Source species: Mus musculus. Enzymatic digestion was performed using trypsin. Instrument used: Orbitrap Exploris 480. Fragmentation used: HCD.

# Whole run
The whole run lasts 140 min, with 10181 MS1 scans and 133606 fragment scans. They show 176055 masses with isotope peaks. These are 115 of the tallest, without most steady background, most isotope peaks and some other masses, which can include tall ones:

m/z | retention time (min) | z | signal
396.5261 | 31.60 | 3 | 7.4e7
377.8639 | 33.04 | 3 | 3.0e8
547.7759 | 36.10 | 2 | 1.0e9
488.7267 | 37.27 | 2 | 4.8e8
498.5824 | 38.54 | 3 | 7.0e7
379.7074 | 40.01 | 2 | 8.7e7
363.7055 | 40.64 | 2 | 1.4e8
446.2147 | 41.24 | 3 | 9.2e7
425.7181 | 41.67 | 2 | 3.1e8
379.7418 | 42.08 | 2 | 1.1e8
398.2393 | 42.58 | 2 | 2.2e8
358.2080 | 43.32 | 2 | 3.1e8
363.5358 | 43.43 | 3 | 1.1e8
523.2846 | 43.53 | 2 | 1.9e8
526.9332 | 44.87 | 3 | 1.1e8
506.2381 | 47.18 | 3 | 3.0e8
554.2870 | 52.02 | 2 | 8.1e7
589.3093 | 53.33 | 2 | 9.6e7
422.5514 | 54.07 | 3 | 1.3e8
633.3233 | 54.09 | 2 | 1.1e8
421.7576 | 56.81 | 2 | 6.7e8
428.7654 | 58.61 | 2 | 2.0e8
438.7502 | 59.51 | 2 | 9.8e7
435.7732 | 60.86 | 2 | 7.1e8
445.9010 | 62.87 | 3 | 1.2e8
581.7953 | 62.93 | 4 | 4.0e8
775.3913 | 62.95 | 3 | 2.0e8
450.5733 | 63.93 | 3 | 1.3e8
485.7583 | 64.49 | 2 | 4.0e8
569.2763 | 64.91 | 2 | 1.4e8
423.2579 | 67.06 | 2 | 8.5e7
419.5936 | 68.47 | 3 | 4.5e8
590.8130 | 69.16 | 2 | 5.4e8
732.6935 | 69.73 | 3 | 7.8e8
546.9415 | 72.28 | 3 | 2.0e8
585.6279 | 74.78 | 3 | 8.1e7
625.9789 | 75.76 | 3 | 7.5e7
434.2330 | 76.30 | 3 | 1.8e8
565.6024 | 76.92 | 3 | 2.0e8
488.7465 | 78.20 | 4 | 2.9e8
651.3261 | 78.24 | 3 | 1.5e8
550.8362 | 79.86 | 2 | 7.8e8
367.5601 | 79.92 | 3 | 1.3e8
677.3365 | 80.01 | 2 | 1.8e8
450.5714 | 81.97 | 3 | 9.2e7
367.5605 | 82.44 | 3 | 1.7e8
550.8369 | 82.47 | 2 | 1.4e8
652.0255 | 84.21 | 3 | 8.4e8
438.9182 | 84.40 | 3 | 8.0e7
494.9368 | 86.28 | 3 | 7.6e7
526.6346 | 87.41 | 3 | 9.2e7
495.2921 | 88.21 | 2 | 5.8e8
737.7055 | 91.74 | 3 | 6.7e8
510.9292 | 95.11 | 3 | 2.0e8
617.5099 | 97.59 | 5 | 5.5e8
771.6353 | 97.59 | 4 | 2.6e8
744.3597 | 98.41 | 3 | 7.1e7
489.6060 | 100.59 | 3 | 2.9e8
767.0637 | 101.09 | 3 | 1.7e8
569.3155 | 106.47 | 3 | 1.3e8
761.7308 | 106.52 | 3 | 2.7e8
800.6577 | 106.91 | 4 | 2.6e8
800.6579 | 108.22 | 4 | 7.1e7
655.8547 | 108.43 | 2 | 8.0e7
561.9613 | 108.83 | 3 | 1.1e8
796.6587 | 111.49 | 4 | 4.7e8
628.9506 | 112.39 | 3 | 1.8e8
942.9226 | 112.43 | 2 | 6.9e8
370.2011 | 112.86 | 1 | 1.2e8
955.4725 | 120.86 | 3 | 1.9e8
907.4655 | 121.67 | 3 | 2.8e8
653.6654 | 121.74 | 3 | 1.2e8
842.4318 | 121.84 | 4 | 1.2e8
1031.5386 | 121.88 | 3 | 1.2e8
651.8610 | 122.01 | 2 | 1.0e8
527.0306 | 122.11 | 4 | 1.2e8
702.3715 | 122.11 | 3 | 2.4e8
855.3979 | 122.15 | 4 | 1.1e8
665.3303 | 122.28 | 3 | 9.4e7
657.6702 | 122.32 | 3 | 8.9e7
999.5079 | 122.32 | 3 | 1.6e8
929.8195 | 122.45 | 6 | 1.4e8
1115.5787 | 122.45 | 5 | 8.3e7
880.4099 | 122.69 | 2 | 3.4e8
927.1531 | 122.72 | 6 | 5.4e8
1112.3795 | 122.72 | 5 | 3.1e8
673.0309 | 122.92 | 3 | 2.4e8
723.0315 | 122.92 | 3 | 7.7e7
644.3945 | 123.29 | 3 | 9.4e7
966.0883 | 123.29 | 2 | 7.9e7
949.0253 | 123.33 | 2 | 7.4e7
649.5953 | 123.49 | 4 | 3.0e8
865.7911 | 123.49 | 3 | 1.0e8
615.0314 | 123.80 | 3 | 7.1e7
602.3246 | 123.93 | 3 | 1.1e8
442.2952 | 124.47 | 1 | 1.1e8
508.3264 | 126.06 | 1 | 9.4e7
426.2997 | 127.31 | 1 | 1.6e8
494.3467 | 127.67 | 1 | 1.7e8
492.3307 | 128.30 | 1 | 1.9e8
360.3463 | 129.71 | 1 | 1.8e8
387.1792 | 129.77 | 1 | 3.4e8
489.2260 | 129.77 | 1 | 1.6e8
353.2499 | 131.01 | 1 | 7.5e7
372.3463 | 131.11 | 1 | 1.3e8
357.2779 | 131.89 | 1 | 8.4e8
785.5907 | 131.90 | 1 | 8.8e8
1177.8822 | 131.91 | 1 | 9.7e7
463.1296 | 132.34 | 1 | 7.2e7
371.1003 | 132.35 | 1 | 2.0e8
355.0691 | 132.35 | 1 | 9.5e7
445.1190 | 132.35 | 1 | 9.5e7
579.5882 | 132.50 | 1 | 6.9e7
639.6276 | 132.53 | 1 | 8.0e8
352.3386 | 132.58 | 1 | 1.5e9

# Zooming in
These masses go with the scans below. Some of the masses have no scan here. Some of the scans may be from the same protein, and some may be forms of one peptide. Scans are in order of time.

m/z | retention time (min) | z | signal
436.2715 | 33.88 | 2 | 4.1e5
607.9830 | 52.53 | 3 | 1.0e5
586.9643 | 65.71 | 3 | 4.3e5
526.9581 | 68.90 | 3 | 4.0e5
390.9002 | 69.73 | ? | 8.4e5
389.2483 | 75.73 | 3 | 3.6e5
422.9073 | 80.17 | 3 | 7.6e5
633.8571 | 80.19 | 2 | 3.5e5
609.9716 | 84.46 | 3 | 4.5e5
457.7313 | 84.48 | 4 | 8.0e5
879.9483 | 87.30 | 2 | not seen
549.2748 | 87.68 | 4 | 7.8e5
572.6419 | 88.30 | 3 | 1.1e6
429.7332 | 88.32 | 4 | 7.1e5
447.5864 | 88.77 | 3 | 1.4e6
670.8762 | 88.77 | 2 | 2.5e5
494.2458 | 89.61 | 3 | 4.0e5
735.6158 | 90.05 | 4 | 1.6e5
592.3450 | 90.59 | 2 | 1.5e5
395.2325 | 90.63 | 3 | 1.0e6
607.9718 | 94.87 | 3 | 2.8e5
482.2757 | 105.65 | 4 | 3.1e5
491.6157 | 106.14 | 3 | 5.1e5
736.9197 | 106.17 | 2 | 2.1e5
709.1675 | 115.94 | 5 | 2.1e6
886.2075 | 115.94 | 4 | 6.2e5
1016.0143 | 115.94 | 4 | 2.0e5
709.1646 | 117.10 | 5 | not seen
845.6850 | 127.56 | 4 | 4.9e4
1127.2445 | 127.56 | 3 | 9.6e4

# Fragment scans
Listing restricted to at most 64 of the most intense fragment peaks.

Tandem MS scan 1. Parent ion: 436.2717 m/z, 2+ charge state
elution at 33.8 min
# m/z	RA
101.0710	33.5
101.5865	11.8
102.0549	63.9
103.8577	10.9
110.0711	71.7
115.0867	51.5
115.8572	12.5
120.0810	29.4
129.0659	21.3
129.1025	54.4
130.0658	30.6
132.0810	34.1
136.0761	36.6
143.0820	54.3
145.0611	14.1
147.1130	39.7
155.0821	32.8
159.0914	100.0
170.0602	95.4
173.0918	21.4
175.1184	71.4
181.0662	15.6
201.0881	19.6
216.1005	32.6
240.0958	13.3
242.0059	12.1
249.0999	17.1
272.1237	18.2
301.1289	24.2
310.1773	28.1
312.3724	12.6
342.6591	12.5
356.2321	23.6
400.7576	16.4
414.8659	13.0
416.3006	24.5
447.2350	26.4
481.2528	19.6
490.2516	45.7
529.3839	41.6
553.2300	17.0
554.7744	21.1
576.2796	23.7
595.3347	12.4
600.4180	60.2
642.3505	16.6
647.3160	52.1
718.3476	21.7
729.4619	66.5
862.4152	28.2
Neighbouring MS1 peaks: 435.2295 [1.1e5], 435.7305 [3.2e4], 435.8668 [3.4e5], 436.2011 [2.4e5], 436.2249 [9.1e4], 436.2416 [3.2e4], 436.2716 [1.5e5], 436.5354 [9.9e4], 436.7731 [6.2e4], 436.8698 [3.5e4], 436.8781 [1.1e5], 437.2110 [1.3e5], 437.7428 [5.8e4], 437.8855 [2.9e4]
Peak annotations: 175.1184 y1 +R, 416.3006 y3 +LK, 529.3839 y4 +I, 600.4180 y5 +A, 729.4619 y6 +E, 400.7576 y7(2+) +A, 143.0820 b2 +AA, 272.1237 b3 +E, 356.2321 y6-H2O(2+), 115.0867 a2, 102.0549 imm. E
Likeliest peptide: AAEAILKR
Match confidence: 98%
Other candidates: none close

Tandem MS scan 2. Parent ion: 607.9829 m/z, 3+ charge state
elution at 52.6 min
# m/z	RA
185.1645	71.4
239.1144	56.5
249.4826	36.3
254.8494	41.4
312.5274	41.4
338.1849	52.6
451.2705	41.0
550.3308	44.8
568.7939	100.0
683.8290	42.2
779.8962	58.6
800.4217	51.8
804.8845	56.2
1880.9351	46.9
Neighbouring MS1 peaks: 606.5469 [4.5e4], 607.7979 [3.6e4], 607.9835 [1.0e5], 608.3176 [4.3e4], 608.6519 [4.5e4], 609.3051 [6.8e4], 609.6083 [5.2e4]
Peak annotations: 239.1144 b2 +TH, 338.1849 b3 +V, 451.2705 b4 +I, 550.3308 b5 +V
Likeliest peptide: THVIVNQPLEGEETQK
Match confidence: 90%
Other candidates: none close

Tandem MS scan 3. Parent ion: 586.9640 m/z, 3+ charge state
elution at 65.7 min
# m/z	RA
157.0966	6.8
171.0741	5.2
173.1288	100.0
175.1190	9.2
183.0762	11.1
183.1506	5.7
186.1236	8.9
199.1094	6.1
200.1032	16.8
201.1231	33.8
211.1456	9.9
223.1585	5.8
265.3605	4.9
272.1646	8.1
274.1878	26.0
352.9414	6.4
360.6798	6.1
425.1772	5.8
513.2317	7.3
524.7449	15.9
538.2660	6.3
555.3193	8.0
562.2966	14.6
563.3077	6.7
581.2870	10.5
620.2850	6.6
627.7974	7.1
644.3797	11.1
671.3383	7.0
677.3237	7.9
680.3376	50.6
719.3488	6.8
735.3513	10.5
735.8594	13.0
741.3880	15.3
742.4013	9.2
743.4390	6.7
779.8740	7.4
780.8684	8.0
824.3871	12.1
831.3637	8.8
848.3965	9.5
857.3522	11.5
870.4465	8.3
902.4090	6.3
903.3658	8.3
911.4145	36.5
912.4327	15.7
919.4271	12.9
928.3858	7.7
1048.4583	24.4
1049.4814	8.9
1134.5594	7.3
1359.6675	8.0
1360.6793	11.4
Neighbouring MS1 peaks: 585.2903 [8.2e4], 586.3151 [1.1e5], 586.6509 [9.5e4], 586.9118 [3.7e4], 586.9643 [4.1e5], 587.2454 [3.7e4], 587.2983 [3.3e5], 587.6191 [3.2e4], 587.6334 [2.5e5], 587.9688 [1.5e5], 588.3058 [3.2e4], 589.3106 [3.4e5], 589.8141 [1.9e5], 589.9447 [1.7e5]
Peak annotations: 175.1190 y1 +R, 562.2966 y5, 677.3237 y6 +D, 824.3871 y7 +F, 911.4145 y8 +S, 524.7449 y9(2+) +H, 581.2870 y10(2+) +L, 1359.6675 y12 +PT, 680.3376 y12(2+), 779.8740 y14(2+) +AQ, 201.1231 b2 +SI, 272.1646 b3 +A, 671.3383 y12-H2O(2+), 735.3513 y13-H2O(2+), 735.8594 y13-NH3(2+), 173.1288 a2, 199.1094 int PT, 200.1032 int AQ, 1360.6793 y12 isotope
Likeliest peptide: SIAQPTLHSFDTAQSR
Match confidence: 99%
Other candidates: none close

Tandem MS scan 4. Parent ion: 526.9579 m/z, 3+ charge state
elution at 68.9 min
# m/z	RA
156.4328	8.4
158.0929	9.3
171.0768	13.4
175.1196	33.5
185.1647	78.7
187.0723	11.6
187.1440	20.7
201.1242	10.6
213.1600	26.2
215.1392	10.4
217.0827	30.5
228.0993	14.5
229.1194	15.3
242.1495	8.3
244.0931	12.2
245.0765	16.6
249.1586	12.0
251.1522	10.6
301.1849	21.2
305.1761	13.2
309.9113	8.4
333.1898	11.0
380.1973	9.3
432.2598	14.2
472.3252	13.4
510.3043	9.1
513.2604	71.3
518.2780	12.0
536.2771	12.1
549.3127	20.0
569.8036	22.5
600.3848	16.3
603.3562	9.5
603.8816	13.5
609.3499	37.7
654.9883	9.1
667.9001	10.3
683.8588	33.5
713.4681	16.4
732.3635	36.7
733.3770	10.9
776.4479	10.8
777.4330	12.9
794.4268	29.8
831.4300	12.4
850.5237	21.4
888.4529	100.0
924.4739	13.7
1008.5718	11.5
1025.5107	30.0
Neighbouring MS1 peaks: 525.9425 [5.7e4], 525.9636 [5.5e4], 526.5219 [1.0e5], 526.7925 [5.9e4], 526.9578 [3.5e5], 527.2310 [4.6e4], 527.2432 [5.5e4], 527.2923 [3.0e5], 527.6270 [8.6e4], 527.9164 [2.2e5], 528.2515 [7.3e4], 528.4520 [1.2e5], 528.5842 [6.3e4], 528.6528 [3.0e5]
Peak annotations: 175.1196 y1 +R, 333.1898 y3 +AS, 432.2598 y4 +V, 732.3635 y7 +GQD, 831.4300 y8 +V, 888.4529 y9 +G, 1025.5107 y10 +H, 513.2604 y10(2+), 569.8036 y11(2+) +I, 683.8588 y13(2+) +VE, 213.1600 b2 +VI, 158.0929 y1-NH3, 185.1647 a2, 201.1242 int VE-CO, 229.1194 int VE, 244.0931 int QD, 251.1522 int IH
Likeliest peptide: VIVEIHGVGQDVASR
Match confidence: 99%
Other candidates: none close

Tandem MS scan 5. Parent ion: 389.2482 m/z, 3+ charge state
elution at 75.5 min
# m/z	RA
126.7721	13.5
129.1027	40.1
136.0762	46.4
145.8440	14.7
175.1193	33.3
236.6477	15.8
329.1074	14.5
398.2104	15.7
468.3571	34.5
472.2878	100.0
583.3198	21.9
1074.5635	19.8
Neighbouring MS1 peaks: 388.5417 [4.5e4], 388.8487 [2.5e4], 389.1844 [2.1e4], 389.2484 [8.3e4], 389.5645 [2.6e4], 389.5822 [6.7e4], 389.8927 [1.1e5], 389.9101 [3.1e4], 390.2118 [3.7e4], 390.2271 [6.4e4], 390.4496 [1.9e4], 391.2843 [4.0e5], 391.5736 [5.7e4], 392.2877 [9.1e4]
Peak annotations: 175.1193 y1 +R, 472.2878 y4 +PSI, 236.6477 y4(2+), 468.3571 b4, 583.3198 y5-H2O
Likeliest peptide: KILLPEPSIR
Match confidence: 90%
Other candidates: none close

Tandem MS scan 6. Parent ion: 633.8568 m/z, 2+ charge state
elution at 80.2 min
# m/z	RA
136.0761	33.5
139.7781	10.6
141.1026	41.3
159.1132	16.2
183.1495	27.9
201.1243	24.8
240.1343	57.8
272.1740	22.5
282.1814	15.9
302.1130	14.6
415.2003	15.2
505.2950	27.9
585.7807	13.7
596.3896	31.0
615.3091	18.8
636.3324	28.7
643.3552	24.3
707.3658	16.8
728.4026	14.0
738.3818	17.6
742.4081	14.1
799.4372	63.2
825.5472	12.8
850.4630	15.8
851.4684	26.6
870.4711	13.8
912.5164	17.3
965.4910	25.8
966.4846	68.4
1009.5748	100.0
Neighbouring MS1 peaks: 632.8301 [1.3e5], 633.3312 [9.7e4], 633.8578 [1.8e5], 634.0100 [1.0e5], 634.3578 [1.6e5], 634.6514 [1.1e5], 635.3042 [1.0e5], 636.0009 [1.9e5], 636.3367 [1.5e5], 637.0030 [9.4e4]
Peak annotations: 615.3091 y5, 728.4026 y6 +L, 799.4372 y7 +A, 912.5164 y8 +L, 1009.5748 y9 +P, 505.2950 y9(2+), 240.1343 b2-H2O, 282.1814 int PLA, 136.0761 imm. Y
Likeliest peptide: EKPLALYAFSK
Match confidence: 99%
Other candidates: none close
Likely also present: LWDLTTGTTTR (2+, m/z 632.83): 415.2003 b3, 636.3324 y6, 850.4630 y8, 965.4910 y9

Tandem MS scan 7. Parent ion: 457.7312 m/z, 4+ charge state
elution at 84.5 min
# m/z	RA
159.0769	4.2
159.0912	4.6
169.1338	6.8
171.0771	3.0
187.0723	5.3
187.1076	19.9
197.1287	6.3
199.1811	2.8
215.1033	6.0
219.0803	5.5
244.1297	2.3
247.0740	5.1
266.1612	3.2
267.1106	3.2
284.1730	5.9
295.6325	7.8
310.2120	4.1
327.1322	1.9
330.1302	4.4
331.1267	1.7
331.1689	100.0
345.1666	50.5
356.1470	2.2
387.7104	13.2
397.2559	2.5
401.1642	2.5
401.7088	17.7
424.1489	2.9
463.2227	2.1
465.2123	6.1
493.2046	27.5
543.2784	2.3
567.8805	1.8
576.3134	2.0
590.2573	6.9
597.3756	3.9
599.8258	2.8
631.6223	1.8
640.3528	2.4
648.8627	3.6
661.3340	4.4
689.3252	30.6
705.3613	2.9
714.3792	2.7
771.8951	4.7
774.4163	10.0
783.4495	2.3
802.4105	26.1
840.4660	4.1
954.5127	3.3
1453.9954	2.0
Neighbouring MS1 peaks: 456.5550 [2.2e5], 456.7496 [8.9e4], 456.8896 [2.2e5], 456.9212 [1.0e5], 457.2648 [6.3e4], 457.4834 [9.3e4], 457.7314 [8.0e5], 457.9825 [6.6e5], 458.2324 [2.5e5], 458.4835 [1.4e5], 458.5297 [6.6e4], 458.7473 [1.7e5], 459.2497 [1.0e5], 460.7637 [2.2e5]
Peak annotations: 284.1730 y2 +HK, 397.2559 y3 +L, 597.3756 y5 +SL, 783.4495 y6 +W, 840.4660 y7 +G, 954.5127 y8 +N, 648.8627 y11(2+) +VDK, 714.3792 y12(2+) +M, 771.8951 y13(2+) +D, 187.0723 b2 +AD, 401.1642 b4 +VD, 266.1612 y2-H2O, 640.3528 y11-NH3(2+), 705.3613 y12-H2O(2+), 159.0769 a2, 159.0912 imm. W
Likeliest peptide: ADVDMVDKNGWSLLHK
Match confidence: 90%
Other candidates: none close

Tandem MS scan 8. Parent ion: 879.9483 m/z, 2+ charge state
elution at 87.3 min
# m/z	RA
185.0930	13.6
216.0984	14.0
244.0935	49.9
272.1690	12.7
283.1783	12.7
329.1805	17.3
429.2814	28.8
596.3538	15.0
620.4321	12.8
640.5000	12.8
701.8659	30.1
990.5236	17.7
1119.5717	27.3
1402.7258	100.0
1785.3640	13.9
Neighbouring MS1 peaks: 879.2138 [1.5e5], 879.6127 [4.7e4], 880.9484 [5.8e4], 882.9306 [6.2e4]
Peak annotations: 429.2814 y4, 990.5236 y9, 1119.5717 y10 +E, 1402.7258 y13 +PSV, 701.8659 y13(2+), 244.0935 b3 +GDA, 216.0984 a3, 185.0930 int PS, 283.1783 int PGK
Likeliest peptide: GDAIPSVEVFEGEPGKK
Match confidence: 90%
Other candidates: none close

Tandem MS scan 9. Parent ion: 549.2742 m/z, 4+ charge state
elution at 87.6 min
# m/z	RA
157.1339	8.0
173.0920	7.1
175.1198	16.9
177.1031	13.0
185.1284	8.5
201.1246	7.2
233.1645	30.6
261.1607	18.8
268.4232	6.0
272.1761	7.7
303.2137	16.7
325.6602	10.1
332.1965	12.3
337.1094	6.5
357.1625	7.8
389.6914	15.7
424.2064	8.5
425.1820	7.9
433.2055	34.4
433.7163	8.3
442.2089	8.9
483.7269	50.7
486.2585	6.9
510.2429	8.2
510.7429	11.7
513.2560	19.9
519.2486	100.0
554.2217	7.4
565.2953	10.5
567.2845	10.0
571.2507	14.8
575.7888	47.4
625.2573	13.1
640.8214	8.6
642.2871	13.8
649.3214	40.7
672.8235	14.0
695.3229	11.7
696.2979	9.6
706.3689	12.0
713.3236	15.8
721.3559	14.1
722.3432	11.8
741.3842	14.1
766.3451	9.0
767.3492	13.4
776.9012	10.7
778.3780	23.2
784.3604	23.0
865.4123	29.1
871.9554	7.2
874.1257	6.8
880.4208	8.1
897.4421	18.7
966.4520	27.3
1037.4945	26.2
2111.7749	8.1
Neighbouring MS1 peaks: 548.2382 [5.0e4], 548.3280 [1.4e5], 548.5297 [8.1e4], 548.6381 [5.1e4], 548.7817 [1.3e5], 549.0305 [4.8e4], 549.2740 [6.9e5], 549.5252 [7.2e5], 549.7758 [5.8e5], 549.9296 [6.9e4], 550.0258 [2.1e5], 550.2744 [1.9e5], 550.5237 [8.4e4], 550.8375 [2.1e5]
Peak annotations: 175.1198 y1 +R, 513.2560 y4 +ANH[Oxidation], 325.6602 y5(2+) +H, 721.3559 y6 +A, 778.3780 y7 +G, 389.6914 y7(2+), 865.4123 y8 +S, 433.2055 y8(2+), 966.4520 y9 +T, 483.7269 y9(2+), 1037.4945 y10 +A, 519.2486 y10(2+), 575.7888 y11(2+) +L, 649.3214 y12(2+) +F, 741.3842 y14(2+) +AL, 776.9012 y15(2+) +A, 442.2089 b6, 571.2507 b7 +E, 642.2871 b8 +A, 713.3236 b9 +A, 784.3604 b10 +A, 897.4421 b11 +L, 424.2064 y8-H2O(2+), 510.2429 y10-H2O(2+), 510.7429 y10-NH3(2+), 567.2845 y11-NH3(2+), 640.8214 y12-NH3(2+), 425.1820 b6-NH3, 554.2217 b7-NH3, 625.2573 b8-NH3, 695.3229 b9-H2O, 696.2979 b9-NH3, 766.3451 b10-H2O, 880.4208 b11-NH3, 157.1339 int AL-CO, 173.0920 int AT, 185.1284 int AL, 233.1645 int LF-CO, 261.1607 int LF, 332.1965 int ALF
Likeliest peptide: AAGAGNEAAALFLATSGAHANH[Oxidation]R
Match confidence: 70%
Other candidates: other, probability 30%

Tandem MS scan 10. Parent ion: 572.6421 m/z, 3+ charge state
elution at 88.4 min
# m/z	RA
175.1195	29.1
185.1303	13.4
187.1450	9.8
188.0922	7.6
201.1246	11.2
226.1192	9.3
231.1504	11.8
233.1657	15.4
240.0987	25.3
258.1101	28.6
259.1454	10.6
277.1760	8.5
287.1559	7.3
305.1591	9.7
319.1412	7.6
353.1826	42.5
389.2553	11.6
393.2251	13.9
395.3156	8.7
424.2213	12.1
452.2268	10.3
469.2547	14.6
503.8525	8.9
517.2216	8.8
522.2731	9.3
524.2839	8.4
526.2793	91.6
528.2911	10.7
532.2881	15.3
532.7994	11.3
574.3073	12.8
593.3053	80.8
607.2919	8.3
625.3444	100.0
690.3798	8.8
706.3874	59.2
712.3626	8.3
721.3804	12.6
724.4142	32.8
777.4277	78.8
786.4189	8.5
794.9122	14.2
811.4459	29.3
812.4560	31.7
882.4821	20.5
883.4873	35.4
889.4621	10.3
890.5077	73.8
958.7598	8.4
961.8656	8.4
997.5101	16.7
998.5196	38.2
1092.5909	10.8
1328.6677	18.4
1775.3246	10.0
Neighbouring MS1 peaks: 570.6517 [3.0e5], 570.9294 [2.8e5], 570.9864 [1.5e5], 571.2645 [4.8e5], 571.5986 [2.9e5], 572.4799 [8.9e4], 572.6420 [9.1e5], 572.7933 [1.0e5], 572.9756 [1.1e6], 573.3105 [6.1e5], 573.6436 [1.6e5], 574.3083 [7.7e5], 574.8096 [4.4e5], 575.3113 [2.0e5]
Peak annotations: 175.1195 y1 +R, 469.2547 y3 +FF, 526.2793 y4 +G, 625.3444 y5 +V, 724.4142 y6 +V, 811.4459 y7 +S, 882.4821 y8 +A, 997.5101 y9 +D, 389.2553 b3 +KFI, 305.1591 y2-NH3, 452.2268 y3-NH3, 712.3626 y13-NH3(2+), 259.1454 b2-NH3, 287.1559 b5-H2O(2+)
Likeliest peptide: KFISDKDASVVGFFR
Match confidence: 99%
Other candidates: none close

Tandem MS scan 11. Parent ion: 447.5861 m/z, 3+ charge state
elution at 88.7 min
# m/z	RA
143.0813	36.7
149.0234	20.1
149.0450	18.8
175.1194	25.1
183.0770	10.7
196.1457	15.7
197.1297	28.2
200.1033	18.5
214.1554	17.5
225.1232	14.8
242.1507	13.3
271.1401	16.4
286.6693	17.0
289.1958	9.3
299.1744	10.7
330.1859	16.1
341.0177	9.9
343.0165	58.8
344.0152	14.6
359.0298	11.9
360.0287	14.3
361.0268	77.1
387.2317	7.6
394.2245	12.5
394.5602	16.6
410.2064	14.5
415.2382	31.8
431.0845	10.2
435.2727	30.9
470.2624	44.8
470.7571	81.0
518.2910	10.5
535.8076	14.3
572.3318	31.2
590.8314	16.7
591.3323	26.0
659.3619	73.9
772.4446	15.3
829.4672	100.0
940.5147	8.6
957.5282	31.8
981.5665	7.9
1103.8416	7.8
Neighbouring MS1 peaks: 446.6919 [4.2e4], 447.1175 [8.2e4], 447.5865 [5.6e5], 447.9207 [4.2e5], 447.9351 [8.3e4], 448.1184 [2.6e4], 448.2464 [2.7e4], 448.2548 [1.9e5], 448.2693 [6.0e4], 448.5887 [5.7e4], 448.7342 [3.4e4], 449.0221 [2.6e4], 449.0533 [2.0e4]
Peak annotations: 175.1194 y1 +R, 435.2727 y3 +FL, 572.3318 y4 +H, 286.6693 y4(2+), 659.3619 y5 +S, 330.1859 y5(2+), 772.4446 y6 +L, 829.4672 y7 +G, 415.2382 y7(2+), 957.5282 y8 +Q, 535.8076 y9(2+) +L, 143.0813 b2 +AA, 271.1401 b3 +Q, 470.2624 y8-H2O(2+), 470.7571 y8-NH3(2+), 590.8314 y10-H2O(2+), 591.3323 y10-NH3(2+), 200.1033 int AQ, 214.1554 int QL-CO, 242.1507 int QL, 299.1744 int LQG
Likeliest peptide: AAQLQGLSHFLR
Match confidence: 99%
Other candidates: none close

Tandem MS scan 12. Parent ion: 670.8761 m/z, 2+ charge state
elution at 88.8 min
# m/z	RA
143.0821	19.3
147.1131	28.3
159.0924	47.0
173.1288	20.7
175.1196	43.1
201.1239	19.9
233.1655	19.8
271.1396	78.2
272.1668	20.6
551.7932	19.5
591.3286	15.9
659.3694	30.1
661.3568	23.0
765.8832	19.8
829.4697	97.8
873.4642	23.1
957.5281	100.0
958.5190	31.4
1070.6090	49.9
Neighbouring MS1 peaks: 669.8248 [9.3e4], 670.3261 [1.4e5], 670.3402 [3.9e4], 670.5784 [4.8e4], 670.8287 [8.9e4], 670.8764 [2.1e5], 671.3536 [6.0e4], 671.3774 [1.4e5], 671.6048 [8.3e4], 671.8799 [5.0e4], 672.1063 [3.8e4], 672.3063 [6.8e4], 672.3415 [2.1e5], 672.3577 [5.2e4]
Same neutral mass as scan 11, in a different charge state and at about the same time. Recurring here: scan 11's b2, b3, y1, y5, y7 and y8.
Peak annotations: 175.1196 y1 +R, 659.3694 y5, 829.4697 y7 +GL, 957.5281 y8 +Q, 1070.6090 y9 +L, 143.0821 b2 +AA, 271.1396 b3 +Q, 591.3286 y10-NH3(2+), 173.1288 int LS-CO, 201.1239 int LS
Likeliest peptide: AAQLQGLSHFLR
Match confidence: 99%
Other candidates: none close

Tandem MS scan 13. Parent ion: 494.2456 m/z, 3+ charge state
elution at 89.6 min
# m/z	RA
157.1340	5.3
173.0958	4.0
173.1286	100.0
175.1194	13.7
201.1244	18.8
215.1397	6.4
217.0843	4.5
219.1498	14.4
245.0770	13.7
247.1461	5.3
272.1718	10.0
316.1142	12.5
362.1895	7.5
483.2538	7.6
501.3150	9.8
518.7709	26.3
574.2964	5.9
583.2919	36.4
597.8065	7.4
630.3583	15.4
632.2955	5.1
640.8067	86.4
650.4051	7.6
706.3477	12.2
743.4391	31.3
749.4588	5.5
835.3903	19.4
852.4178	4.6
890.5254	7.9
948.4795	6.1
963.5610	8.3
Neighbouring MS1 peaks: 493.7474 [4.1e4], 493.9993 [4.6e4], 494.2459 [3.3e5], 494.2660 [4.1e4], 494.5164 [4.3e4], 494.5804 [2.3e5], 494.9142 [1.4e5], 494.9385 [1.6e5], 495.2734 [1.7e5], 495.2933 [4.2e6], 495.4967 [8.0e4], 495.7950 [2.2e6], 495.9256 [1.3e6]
Peak annotations: 175.1194 y1 +R, 362.1895 y5(2+), 852.4178 y6 +E, 483.2538 y7(2+) +I, 518.7709 y8(2+) +A, 583.2919 y9(2+) +E, 640.8067 y10(2+) +D, 201.1244 b2 +SL, 706.3477 y5-NH3, 835.3903 y6-NH3, 948.4795 y7-NH3, 574.2964 y9-H2O(2+), 632.2955 y10-NH3(2+), 173.1286 a2, 217.0843 int DE-CO, 245.0770 int DE, 316.1142 int DEA
Likeliest peptide: SLDEAIEFMNRR
Match confidence: 99%
Other candidates: none close

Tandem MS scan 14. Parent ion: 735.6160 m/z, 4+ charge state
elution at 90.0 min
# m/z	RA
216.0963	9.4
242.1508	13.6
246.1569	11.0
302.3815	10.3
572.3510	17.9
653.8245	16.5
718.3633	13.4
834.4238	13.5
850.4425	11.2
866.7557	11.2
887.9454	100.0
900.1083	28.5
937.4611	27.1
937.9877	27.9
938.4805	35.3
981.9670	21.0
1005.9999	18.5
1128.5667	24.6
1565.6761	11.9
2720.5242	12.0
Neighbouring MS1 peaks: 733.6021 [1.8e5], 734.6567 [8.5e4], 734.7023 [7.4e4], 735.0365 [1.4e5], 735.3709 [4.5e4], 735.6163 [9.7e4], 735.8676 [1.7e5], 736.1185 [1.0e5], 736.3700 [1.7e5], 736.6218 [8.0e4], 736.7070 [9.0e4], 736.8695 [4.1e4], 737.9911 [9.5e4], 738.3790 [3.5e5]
Peak annotations: 572.3510 y5, 850.4425 y7 +YD, 653.8245 y11(2+), 718.3633 y12(2+) +E, 887.9454 y15(2+) +PIE, 937.4611 y16(2+) +V, 1005.9999 y17(2+) +H, 900.1083 y23(3+), 242.1508 b2 +IQ, 216.0963 int TN
Likeliest peptide: IQTNNNPFHVPIEEQRGDYDLNAVR
Match confidence: 90%
Other candidates: none close

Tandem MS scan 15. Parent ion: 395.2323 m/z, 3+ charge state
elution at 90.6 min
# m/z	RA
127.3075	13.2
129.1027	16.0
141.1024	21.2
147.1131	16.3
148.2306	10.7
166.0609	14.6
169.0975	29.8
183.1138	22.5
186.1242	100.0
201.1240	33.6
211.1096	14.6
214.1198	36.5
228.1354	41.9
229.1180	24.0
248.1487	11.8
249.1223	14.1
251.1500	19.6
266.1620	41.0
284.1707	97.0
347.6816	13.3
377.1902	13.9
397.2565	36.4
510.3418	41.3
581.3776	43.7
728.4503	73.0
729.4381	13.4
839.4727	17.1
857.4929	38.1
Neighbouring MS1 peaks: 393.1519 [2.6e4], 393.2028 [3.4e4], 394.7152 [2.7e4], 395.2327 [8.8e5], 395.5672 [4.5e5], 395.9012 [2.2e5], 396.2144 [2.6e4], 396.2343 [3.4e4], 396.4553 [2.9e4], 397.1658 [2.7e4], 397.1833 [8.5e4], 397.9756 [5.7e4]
Peak annotations: 147.1131 y1 +K, 284.1707 y2 +H, 397.2565 y3 +I, 510.3418 y4 +L, 581.3776 y5 +A, 728.4503 y6 +F, 857.4929 y7 +E, 228.1354 b2 +LN, 129.1027 y1-H2O, 266.1620 y2-H2O, 839.4727 y7-H2O, 211.1096 b2-NH3, 186.1242 int NV-CO, 201.1240 int VE-CO, 214.1198 int NV, 229.1180 int VE, 251.1500 int IH
Likeliest peptide: LNVEFALIHK
Match confidence: 99%
Other candidates: none close

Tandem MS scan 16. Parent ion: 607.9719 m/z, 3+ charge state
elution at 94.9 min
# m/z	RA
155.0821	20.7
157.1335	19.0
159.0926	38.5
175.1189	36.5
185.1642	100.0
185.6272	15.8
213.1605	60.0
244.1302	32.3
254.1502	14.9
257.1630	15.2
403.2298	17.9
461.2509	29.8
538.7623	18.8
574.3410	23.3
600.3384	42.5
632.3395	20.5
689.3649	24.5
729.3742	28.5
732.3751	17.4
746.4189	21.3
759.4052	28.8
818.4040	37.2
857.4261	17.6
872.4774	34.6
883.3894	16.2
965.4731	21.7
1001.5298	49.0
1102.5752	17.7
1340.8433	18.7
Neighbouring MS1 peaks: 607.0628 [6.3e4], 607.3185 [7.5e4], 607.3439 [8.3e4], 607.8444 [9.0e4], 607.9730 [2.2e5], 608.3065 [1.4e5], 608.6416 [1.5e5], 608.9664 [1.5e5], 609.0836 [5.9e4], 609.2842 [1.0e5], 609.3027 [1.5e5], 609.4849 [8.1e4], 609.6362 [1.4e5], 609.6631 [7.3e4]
Peak annotations: 461.2509 y3 +WQK, 574.3410 y4 +I, 689.3649 y5 +D, 818.4040 y6 +E, 965.4731 y7 +F, 600.3384 b6, 729.3742 b7 +E, 857.4261 b8 +Q, 257.1630 y2-H2O, 538.7623 y8-NH3(2+), 159.0926 imm. W
Likeliest peptide: KVSEGVEQFEDIWQK
Match confidence: 99%
Other candidates: none close

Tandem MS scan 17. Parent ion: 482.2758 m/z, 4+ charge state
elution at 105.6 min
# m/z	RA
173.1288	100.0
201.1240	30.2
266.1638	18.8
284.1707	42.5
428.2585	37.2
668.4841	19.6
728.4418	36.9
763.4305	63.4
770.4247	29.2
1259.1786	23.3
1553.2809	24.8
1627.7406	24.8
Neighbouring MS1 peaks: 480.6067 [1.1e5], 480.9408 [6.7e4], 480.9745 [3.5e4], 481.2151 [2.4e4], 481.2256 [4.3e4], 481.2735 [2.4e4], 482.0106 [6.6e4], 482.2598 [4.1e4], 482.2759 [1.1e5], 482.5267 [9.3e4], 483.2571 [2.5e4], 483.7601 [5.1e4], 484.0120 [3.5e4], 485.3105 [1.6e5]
Peak annotations: 284.1707 y2 +HK, 728.4418 y6, 763.4305 y13(2+), 201.1240 b2 +VT, 173.1288 a2
Likeliest peptide: VTSIADRLNVEFALIHK
Match confidence: 90%
Other candidates: none close

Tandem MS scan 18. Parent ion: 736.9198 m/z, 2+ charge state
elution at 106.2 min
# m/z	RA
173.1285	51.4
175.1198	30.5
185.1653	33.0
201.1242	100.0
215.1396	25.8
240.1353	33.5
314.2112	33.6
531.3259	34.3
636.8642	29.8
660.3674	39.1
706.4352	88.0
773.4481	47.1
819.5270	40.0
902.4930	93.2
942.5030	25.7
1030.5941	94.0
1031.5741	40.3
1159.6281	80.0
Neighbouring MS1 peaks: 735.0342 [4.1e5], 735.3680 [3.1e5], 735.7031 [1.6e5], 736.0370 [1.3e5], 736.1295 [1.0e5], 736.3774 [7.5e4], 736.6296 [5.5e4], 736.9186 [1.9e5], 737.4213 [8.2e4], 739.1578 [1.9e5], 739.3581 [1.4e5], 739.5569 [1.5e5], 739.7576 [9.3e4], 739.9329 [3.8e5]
Peak annotations: 175.1198 y1 +R, 531.3259 y5, 660.3674 y6 +E, 773.4481 y7 +L, 902.4930 y8 +E, 1030.5941 y9 +K, 1159.6281 y10 +E, 636.8642 y11(2+) +L, 201.1242 b2 +SL, 314.2112 b3 +L, 942.5030 b8, 173.1285 a2
Likeliest peptide: SLLEKELESVGIR
Match confidence: 99%
Other candidates: none close

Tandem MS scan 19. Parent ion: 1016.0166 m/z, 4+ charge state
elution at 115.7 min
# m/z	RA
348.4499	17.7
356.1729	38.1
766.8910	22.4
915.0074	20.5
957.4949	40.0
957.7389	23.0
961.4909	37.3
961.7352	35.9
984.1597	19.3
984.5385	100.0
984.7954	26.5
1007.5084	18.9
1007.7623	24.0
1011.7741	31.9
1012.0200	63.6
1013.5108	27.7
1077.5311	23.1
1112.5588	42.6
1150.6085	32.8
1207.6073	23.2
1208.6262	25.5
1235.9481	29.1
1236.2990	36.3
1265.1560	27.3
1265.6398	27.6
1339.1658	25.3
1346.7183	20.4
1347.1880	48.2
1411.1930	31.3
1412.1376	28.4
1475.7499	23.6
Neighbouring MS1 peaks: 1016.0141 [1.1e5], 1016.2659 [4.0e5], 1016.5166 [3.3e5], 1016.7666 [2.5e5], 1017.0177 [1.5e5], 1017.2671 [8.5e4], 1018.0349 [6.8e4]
Peak annotations: 915.0074 y15(2+), 1207.6073 y21(2+), 1265.1560 y22(2+) +D, 1411.1930 y24(2+) +EY, 1235.9481 y32(3+), 961.4909 y33(4+) +H, 356.1729 b3 +FAH, 1013.5108 b9, 1112.5588 b10 +V, 766.8910 b13(2+) +KEY, 1011.7741 parent-NH3(4+), 961.7352 y33(4+) isotope, 1012.0200 parent-NH3(4+) isotope
Likeliest peptide: FAHTNIESLVKEYDDNGEGITIFRPLHLANKFEDK
Match confidence: 60%
Other candidates: other, probability 40%

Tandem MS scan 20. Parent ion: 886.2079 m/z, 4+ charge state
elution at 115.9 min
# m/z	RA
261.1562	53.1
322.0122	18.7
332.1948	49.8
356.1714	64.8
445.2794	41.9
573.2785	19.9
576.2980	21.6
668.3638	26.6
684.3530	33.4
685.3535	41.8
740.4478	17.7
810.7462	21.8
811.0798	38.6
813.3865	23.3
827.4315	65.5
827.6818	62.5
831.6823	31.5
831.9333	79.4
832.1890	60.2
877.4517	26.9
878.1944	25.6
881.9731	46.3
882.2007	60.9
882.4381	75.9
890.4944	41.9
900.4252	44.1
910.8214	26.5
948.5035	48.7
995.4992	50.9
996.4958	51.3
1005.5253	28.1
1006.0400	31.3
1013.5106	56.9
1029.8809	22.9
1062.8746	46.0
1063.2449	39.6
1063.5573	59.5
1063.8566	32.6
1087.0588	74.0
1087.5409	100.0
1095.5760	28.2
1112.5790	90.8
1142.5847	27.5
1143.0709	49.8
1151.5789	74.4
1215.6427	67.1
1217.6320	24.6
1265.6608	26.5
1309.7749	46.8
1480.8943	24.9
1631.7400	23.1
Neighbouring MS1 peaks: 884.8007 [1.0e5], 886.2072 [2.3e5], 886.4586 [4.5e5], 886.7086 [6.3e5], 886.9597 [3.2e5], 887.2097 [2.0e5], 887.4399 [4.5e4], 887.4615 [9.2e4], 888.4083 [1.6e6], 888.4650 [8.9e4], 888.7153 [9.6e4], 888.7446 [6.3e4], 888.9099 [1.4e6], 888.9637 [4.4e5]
Peak annotations: 261.1562 y2 +NK, 332.1948 y3 +A, 445.2794 y4 +L, 1309.7749 y11, 740.4478 y13(2+) +GI, 890.4944 y16(2+) +NGE, 1005.5253 y18(2+) +DD, 1087.0588 y19(2+) +Y, 1151.5789 y20(2+) +E, 1215.6427 y21(2+) +K, 810.7462 y21(3+), 1062.8746 y28(3+), 831.6823 y29(4+) +H, 356.1714 b3 +FAH, 684.3530 b6 +TNI, 813.3865 b7 +E, 900.4252 b8 +S, 1013.5106 b9 +L, 1112.5790 b10 +V, 685.3535 b12(2+) +KE, 881.9731 y16-NH3(2+), 1142.5847 y20-H2O(2+), 1143.0709 y20-NH3(2+), 995.4992 b9-H2O, 996.4958 b9-NH3, 811.0798 y21(3+) isotope, 831.9333 y29(4+) isotope, 832.1890 y29(4+) 2nd isotope
Likeliest peptide: FAHTNIESLVKEYDDNGEGITIFRPLHLANK
Match confidence: 99%
Other candidates: none close

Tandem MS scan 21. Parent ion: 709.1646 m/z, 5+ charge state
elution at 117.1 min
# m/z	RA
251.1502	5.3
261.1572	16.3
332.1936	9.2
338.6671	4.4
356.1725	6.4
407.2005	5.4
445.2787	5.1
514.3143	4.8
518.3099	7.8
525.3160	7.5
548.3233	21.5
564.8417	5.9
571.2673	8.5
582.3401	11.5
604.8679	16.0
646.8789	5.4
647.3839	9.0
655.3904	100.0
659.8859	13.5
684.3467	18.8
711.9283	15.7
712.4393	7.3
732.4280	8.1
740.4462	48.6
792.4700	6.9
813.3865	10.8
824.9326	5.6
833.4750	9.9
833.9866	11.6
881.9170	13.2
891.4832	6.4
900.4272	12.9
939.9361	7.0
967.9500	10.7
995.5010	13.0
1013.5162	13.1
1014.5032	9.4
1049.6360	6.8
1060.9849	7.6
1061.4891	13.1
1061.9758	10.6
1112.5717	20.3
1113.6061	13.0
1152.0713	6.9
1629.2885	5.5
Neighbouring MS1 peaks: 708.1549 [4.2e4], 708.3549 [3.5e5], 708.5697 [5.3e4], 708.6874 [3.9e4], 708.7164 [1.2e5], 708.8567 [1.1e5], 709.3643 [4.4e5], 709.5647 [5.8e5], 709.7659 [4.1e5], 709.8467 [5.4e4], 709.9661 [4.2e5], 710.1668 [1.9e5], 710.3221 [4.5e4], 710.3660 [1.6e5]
The same neutral mass as scan 20, at another charge. Recurring here: scan 20's b7, b8, b9, b10, y2, y3, y4 and y13(2+).
Peak annotations: 261.1572 y2 +NK, 332.1936 y3 +A, 445.2787 y4 +L, 582.3401 y5 +H, 792.4700 y7 +PL, 548.3233 y9(2+) +FR, 604.8679 y10(2+) +I, 655.3904 y11(2+) +T, 711.9283 y12(2+) +I, 740.4462 y13(2+) +G, 833.4750 y15(2+) +GE, 356.1725 b3 +FAH, 571.2673 b5 +TN, 684.3467 b6 +I, 813.3865 b7 +E, 407.2005 b7(2+), 900.4272 b8 +S, 1013.5162 b9 +L, 1112.5717 b10 +V, 881.9170 b15(2+), 646.8789 y11-NH3(2+), 995.5010 b9-H2O, 251.1502 int LH, 514.3143 int IFRP, 518.3099 int TIFR
Likeliest peptide: FAHTNIESLVKEYDDNGEGITIFRPLHLANK
Match confidence: 99%
Other candidates: none close

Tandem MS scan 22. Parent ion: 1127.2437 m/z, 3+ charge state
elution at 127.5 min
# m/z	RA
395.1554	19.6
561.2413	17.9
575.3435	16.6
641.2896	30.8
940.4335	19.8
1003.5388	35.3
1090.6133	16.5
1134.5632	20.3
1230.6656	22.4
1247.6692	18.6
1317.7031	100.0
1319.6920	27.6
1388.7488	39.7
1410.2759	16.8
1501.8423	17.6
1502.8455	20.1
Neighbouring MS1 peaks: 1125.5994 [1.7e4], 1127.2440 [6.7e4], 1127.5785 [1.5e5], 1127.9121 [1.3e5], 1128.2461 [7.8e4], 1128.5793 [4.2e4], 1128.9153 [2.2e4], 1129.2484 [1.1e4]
Peak annotations: 575.3435 y5, 1003.5388 y9, 1230.6656 y11 +NL, 1317.7031 y12 +S, 1388.7488 y13 +A, 1501.8423 y14 +L, 1410.2759 y26(2+), 561.2413 b6, 641.2896 int PDEKGN, 1502.8455 y14 isotope
Likeliest peptide: GADMSVPDEKGNPPLWLALASNLEDIASTLVR
Match confidence: 60%
Other candidates: other, probability 40%

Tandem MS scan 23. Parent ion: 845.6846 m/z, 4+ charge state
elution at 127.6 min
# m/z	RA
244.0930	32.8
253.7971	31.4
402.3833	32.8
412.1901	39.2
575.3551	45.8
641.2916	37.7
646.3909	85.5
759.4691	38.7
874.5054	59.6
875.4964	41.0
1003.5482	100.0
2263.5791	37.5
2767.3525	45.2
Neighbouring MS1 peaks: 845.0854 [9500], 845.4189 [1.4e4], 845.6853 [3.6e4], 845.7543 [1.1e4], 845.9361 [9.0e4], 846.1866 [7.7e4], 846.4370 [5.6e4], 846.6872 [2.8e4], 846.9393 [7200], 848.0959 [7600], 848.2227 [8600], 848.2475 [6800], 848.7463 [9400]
Peak annotations: 575.3551 y5, 646.3909 y6 +A, 759.4691 y7 +I, 874.5054 y8 +D, 1003.5482 y9 +E, 244.0930 b3 +GAD, 641.2916 int PDEKGN
Likeliest peptide: GADMSVPDEKGNPPLWLALASNLEDIASTLVR
Match confidence: 60%
Other candidates: other, probability 40%

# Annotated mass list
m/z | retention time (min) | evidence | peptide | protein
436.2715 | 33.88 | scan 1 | AAEAILKR | Ankfy1 (or a close relative)
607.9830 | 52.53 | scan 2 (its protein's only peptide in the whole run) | THVIVNQPLEGEETQK | Crybg3 (rests on one peptide)
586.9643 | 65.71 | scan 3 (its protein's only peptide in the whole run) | SIAQPTLHSFDTAQSR | Rgs18 (rests on one peptide)
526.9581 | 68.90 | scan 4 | VIVEIHGVGQDVASR | Plcd1
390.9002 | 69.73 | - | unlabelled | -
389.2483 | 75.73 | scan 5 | KILLPEPSIR | Grk2
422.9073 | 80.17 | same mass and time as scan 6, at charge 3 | EKPLALYAFSK | Aldh3b1
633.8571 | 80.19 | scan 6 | EKPLALYAFSK | Aldh3b1
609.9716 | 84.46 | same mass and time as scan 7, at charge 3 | ADVDMVDKNGWSLLHK | Ankfy1
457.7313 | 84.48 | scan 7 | ADVDMVDKNGWSLLHK | Ankfy1
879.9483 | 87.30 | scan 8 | GDAIPSVEVFEGEPGKK | Prdx5
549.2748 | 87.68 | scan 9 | AAGAGNEAAALFLATSGAHANH[Oxidation]R (uncertain) | Ankfy1, if the peptide is right
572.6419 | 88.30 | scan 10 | KFISDKDASVVGFFR | Pdia3
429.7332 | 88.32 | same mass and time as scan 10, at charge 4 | KFISDKDASVVGFFR | Pdia3
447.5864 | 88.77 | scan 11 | AAQLQGLSHFLR | Aldh3b1
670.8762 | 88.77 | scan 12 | AAQLQGLSHFLR | Aldh3b1
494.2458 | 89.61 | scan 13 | SLDEAIEFMNRR | Aldh3b1
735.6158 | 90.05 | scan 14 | IQTNNNPFHVPIEEQRGDYDLNAVR | Rela
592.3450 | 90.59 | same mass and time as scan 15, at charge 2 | LNVEFALIHK | Prps2
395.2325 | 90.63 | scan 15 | LNVEFALIHK | Prps2
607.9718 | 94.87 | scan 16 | KVSEGVEQFEDIWQK | Cnot3
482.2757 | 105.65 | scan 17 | VTSIADRLNVEFALIHK | Prps2
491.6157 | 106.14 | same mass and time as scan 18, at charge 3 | SLLEKELESVGIR | Drg2
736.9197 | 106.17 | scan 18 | SLLEKELESVGIR | Drg2
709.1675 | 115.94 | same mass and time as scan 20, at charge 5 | FAHTNIESLVKEYDDNGEGITIFRPLHLANK | Pdia3
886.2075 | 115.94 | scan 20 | FAHTNIESLVKEYDDNGEGITIFRPLHLANK | Pdia3
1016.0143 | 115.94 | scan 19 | FAHTNIESLVKEYDDNGEGITIFRPLHLANKFEDK (uncertain) | Pdia3, if the peptide is right
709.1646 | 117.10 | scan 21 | FAHTNIESLVKEYDDNGEGITIFRPLHLANK | Pdia3
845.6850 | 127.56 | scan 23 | GADMSVPDEKGNPPLWLALASNLEDIASTLVR (uncertain) | Ankfy1, if the peptide is right
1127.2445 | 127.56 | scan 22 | GADMSVPDEKGNPPLWLALASNLEDIASTLVR (uncertain) | Ankfy1, if the peptide is right

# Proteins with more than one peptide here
- Scans 1 and 7: 2 peptides of Rabankyrin-5 (Ankfy1, Q810B6). These scans cover residues 280-295 and 852-859 of its 1169 residues. 1 of the peptides could also come from a close relative. Scans 9, 22 and 23 may belong here too.
- Scans 6, 11, 12 and 13: 3 peptides of Aldehyde dehydrogenase family 3 member B1 (Aldh3b1, Q80VQ0). These scans cover residues 27-38 and 347-369 of its 468 residues.
- Scans 10, 20 and 21: 2 peptides of Protein disulfide-isomerase A3 (Pdia3, P27773). These scans cover residues 147-161 and 184-214 of its 505 residues. Scan 19 may belong here too.
- Scans 15 and 17: 2 peptides of Ribose-phosphate pyrophosphokinase 2 (Prps2, Q9CS42). These scans cover residues 178-194 of its 318 residues.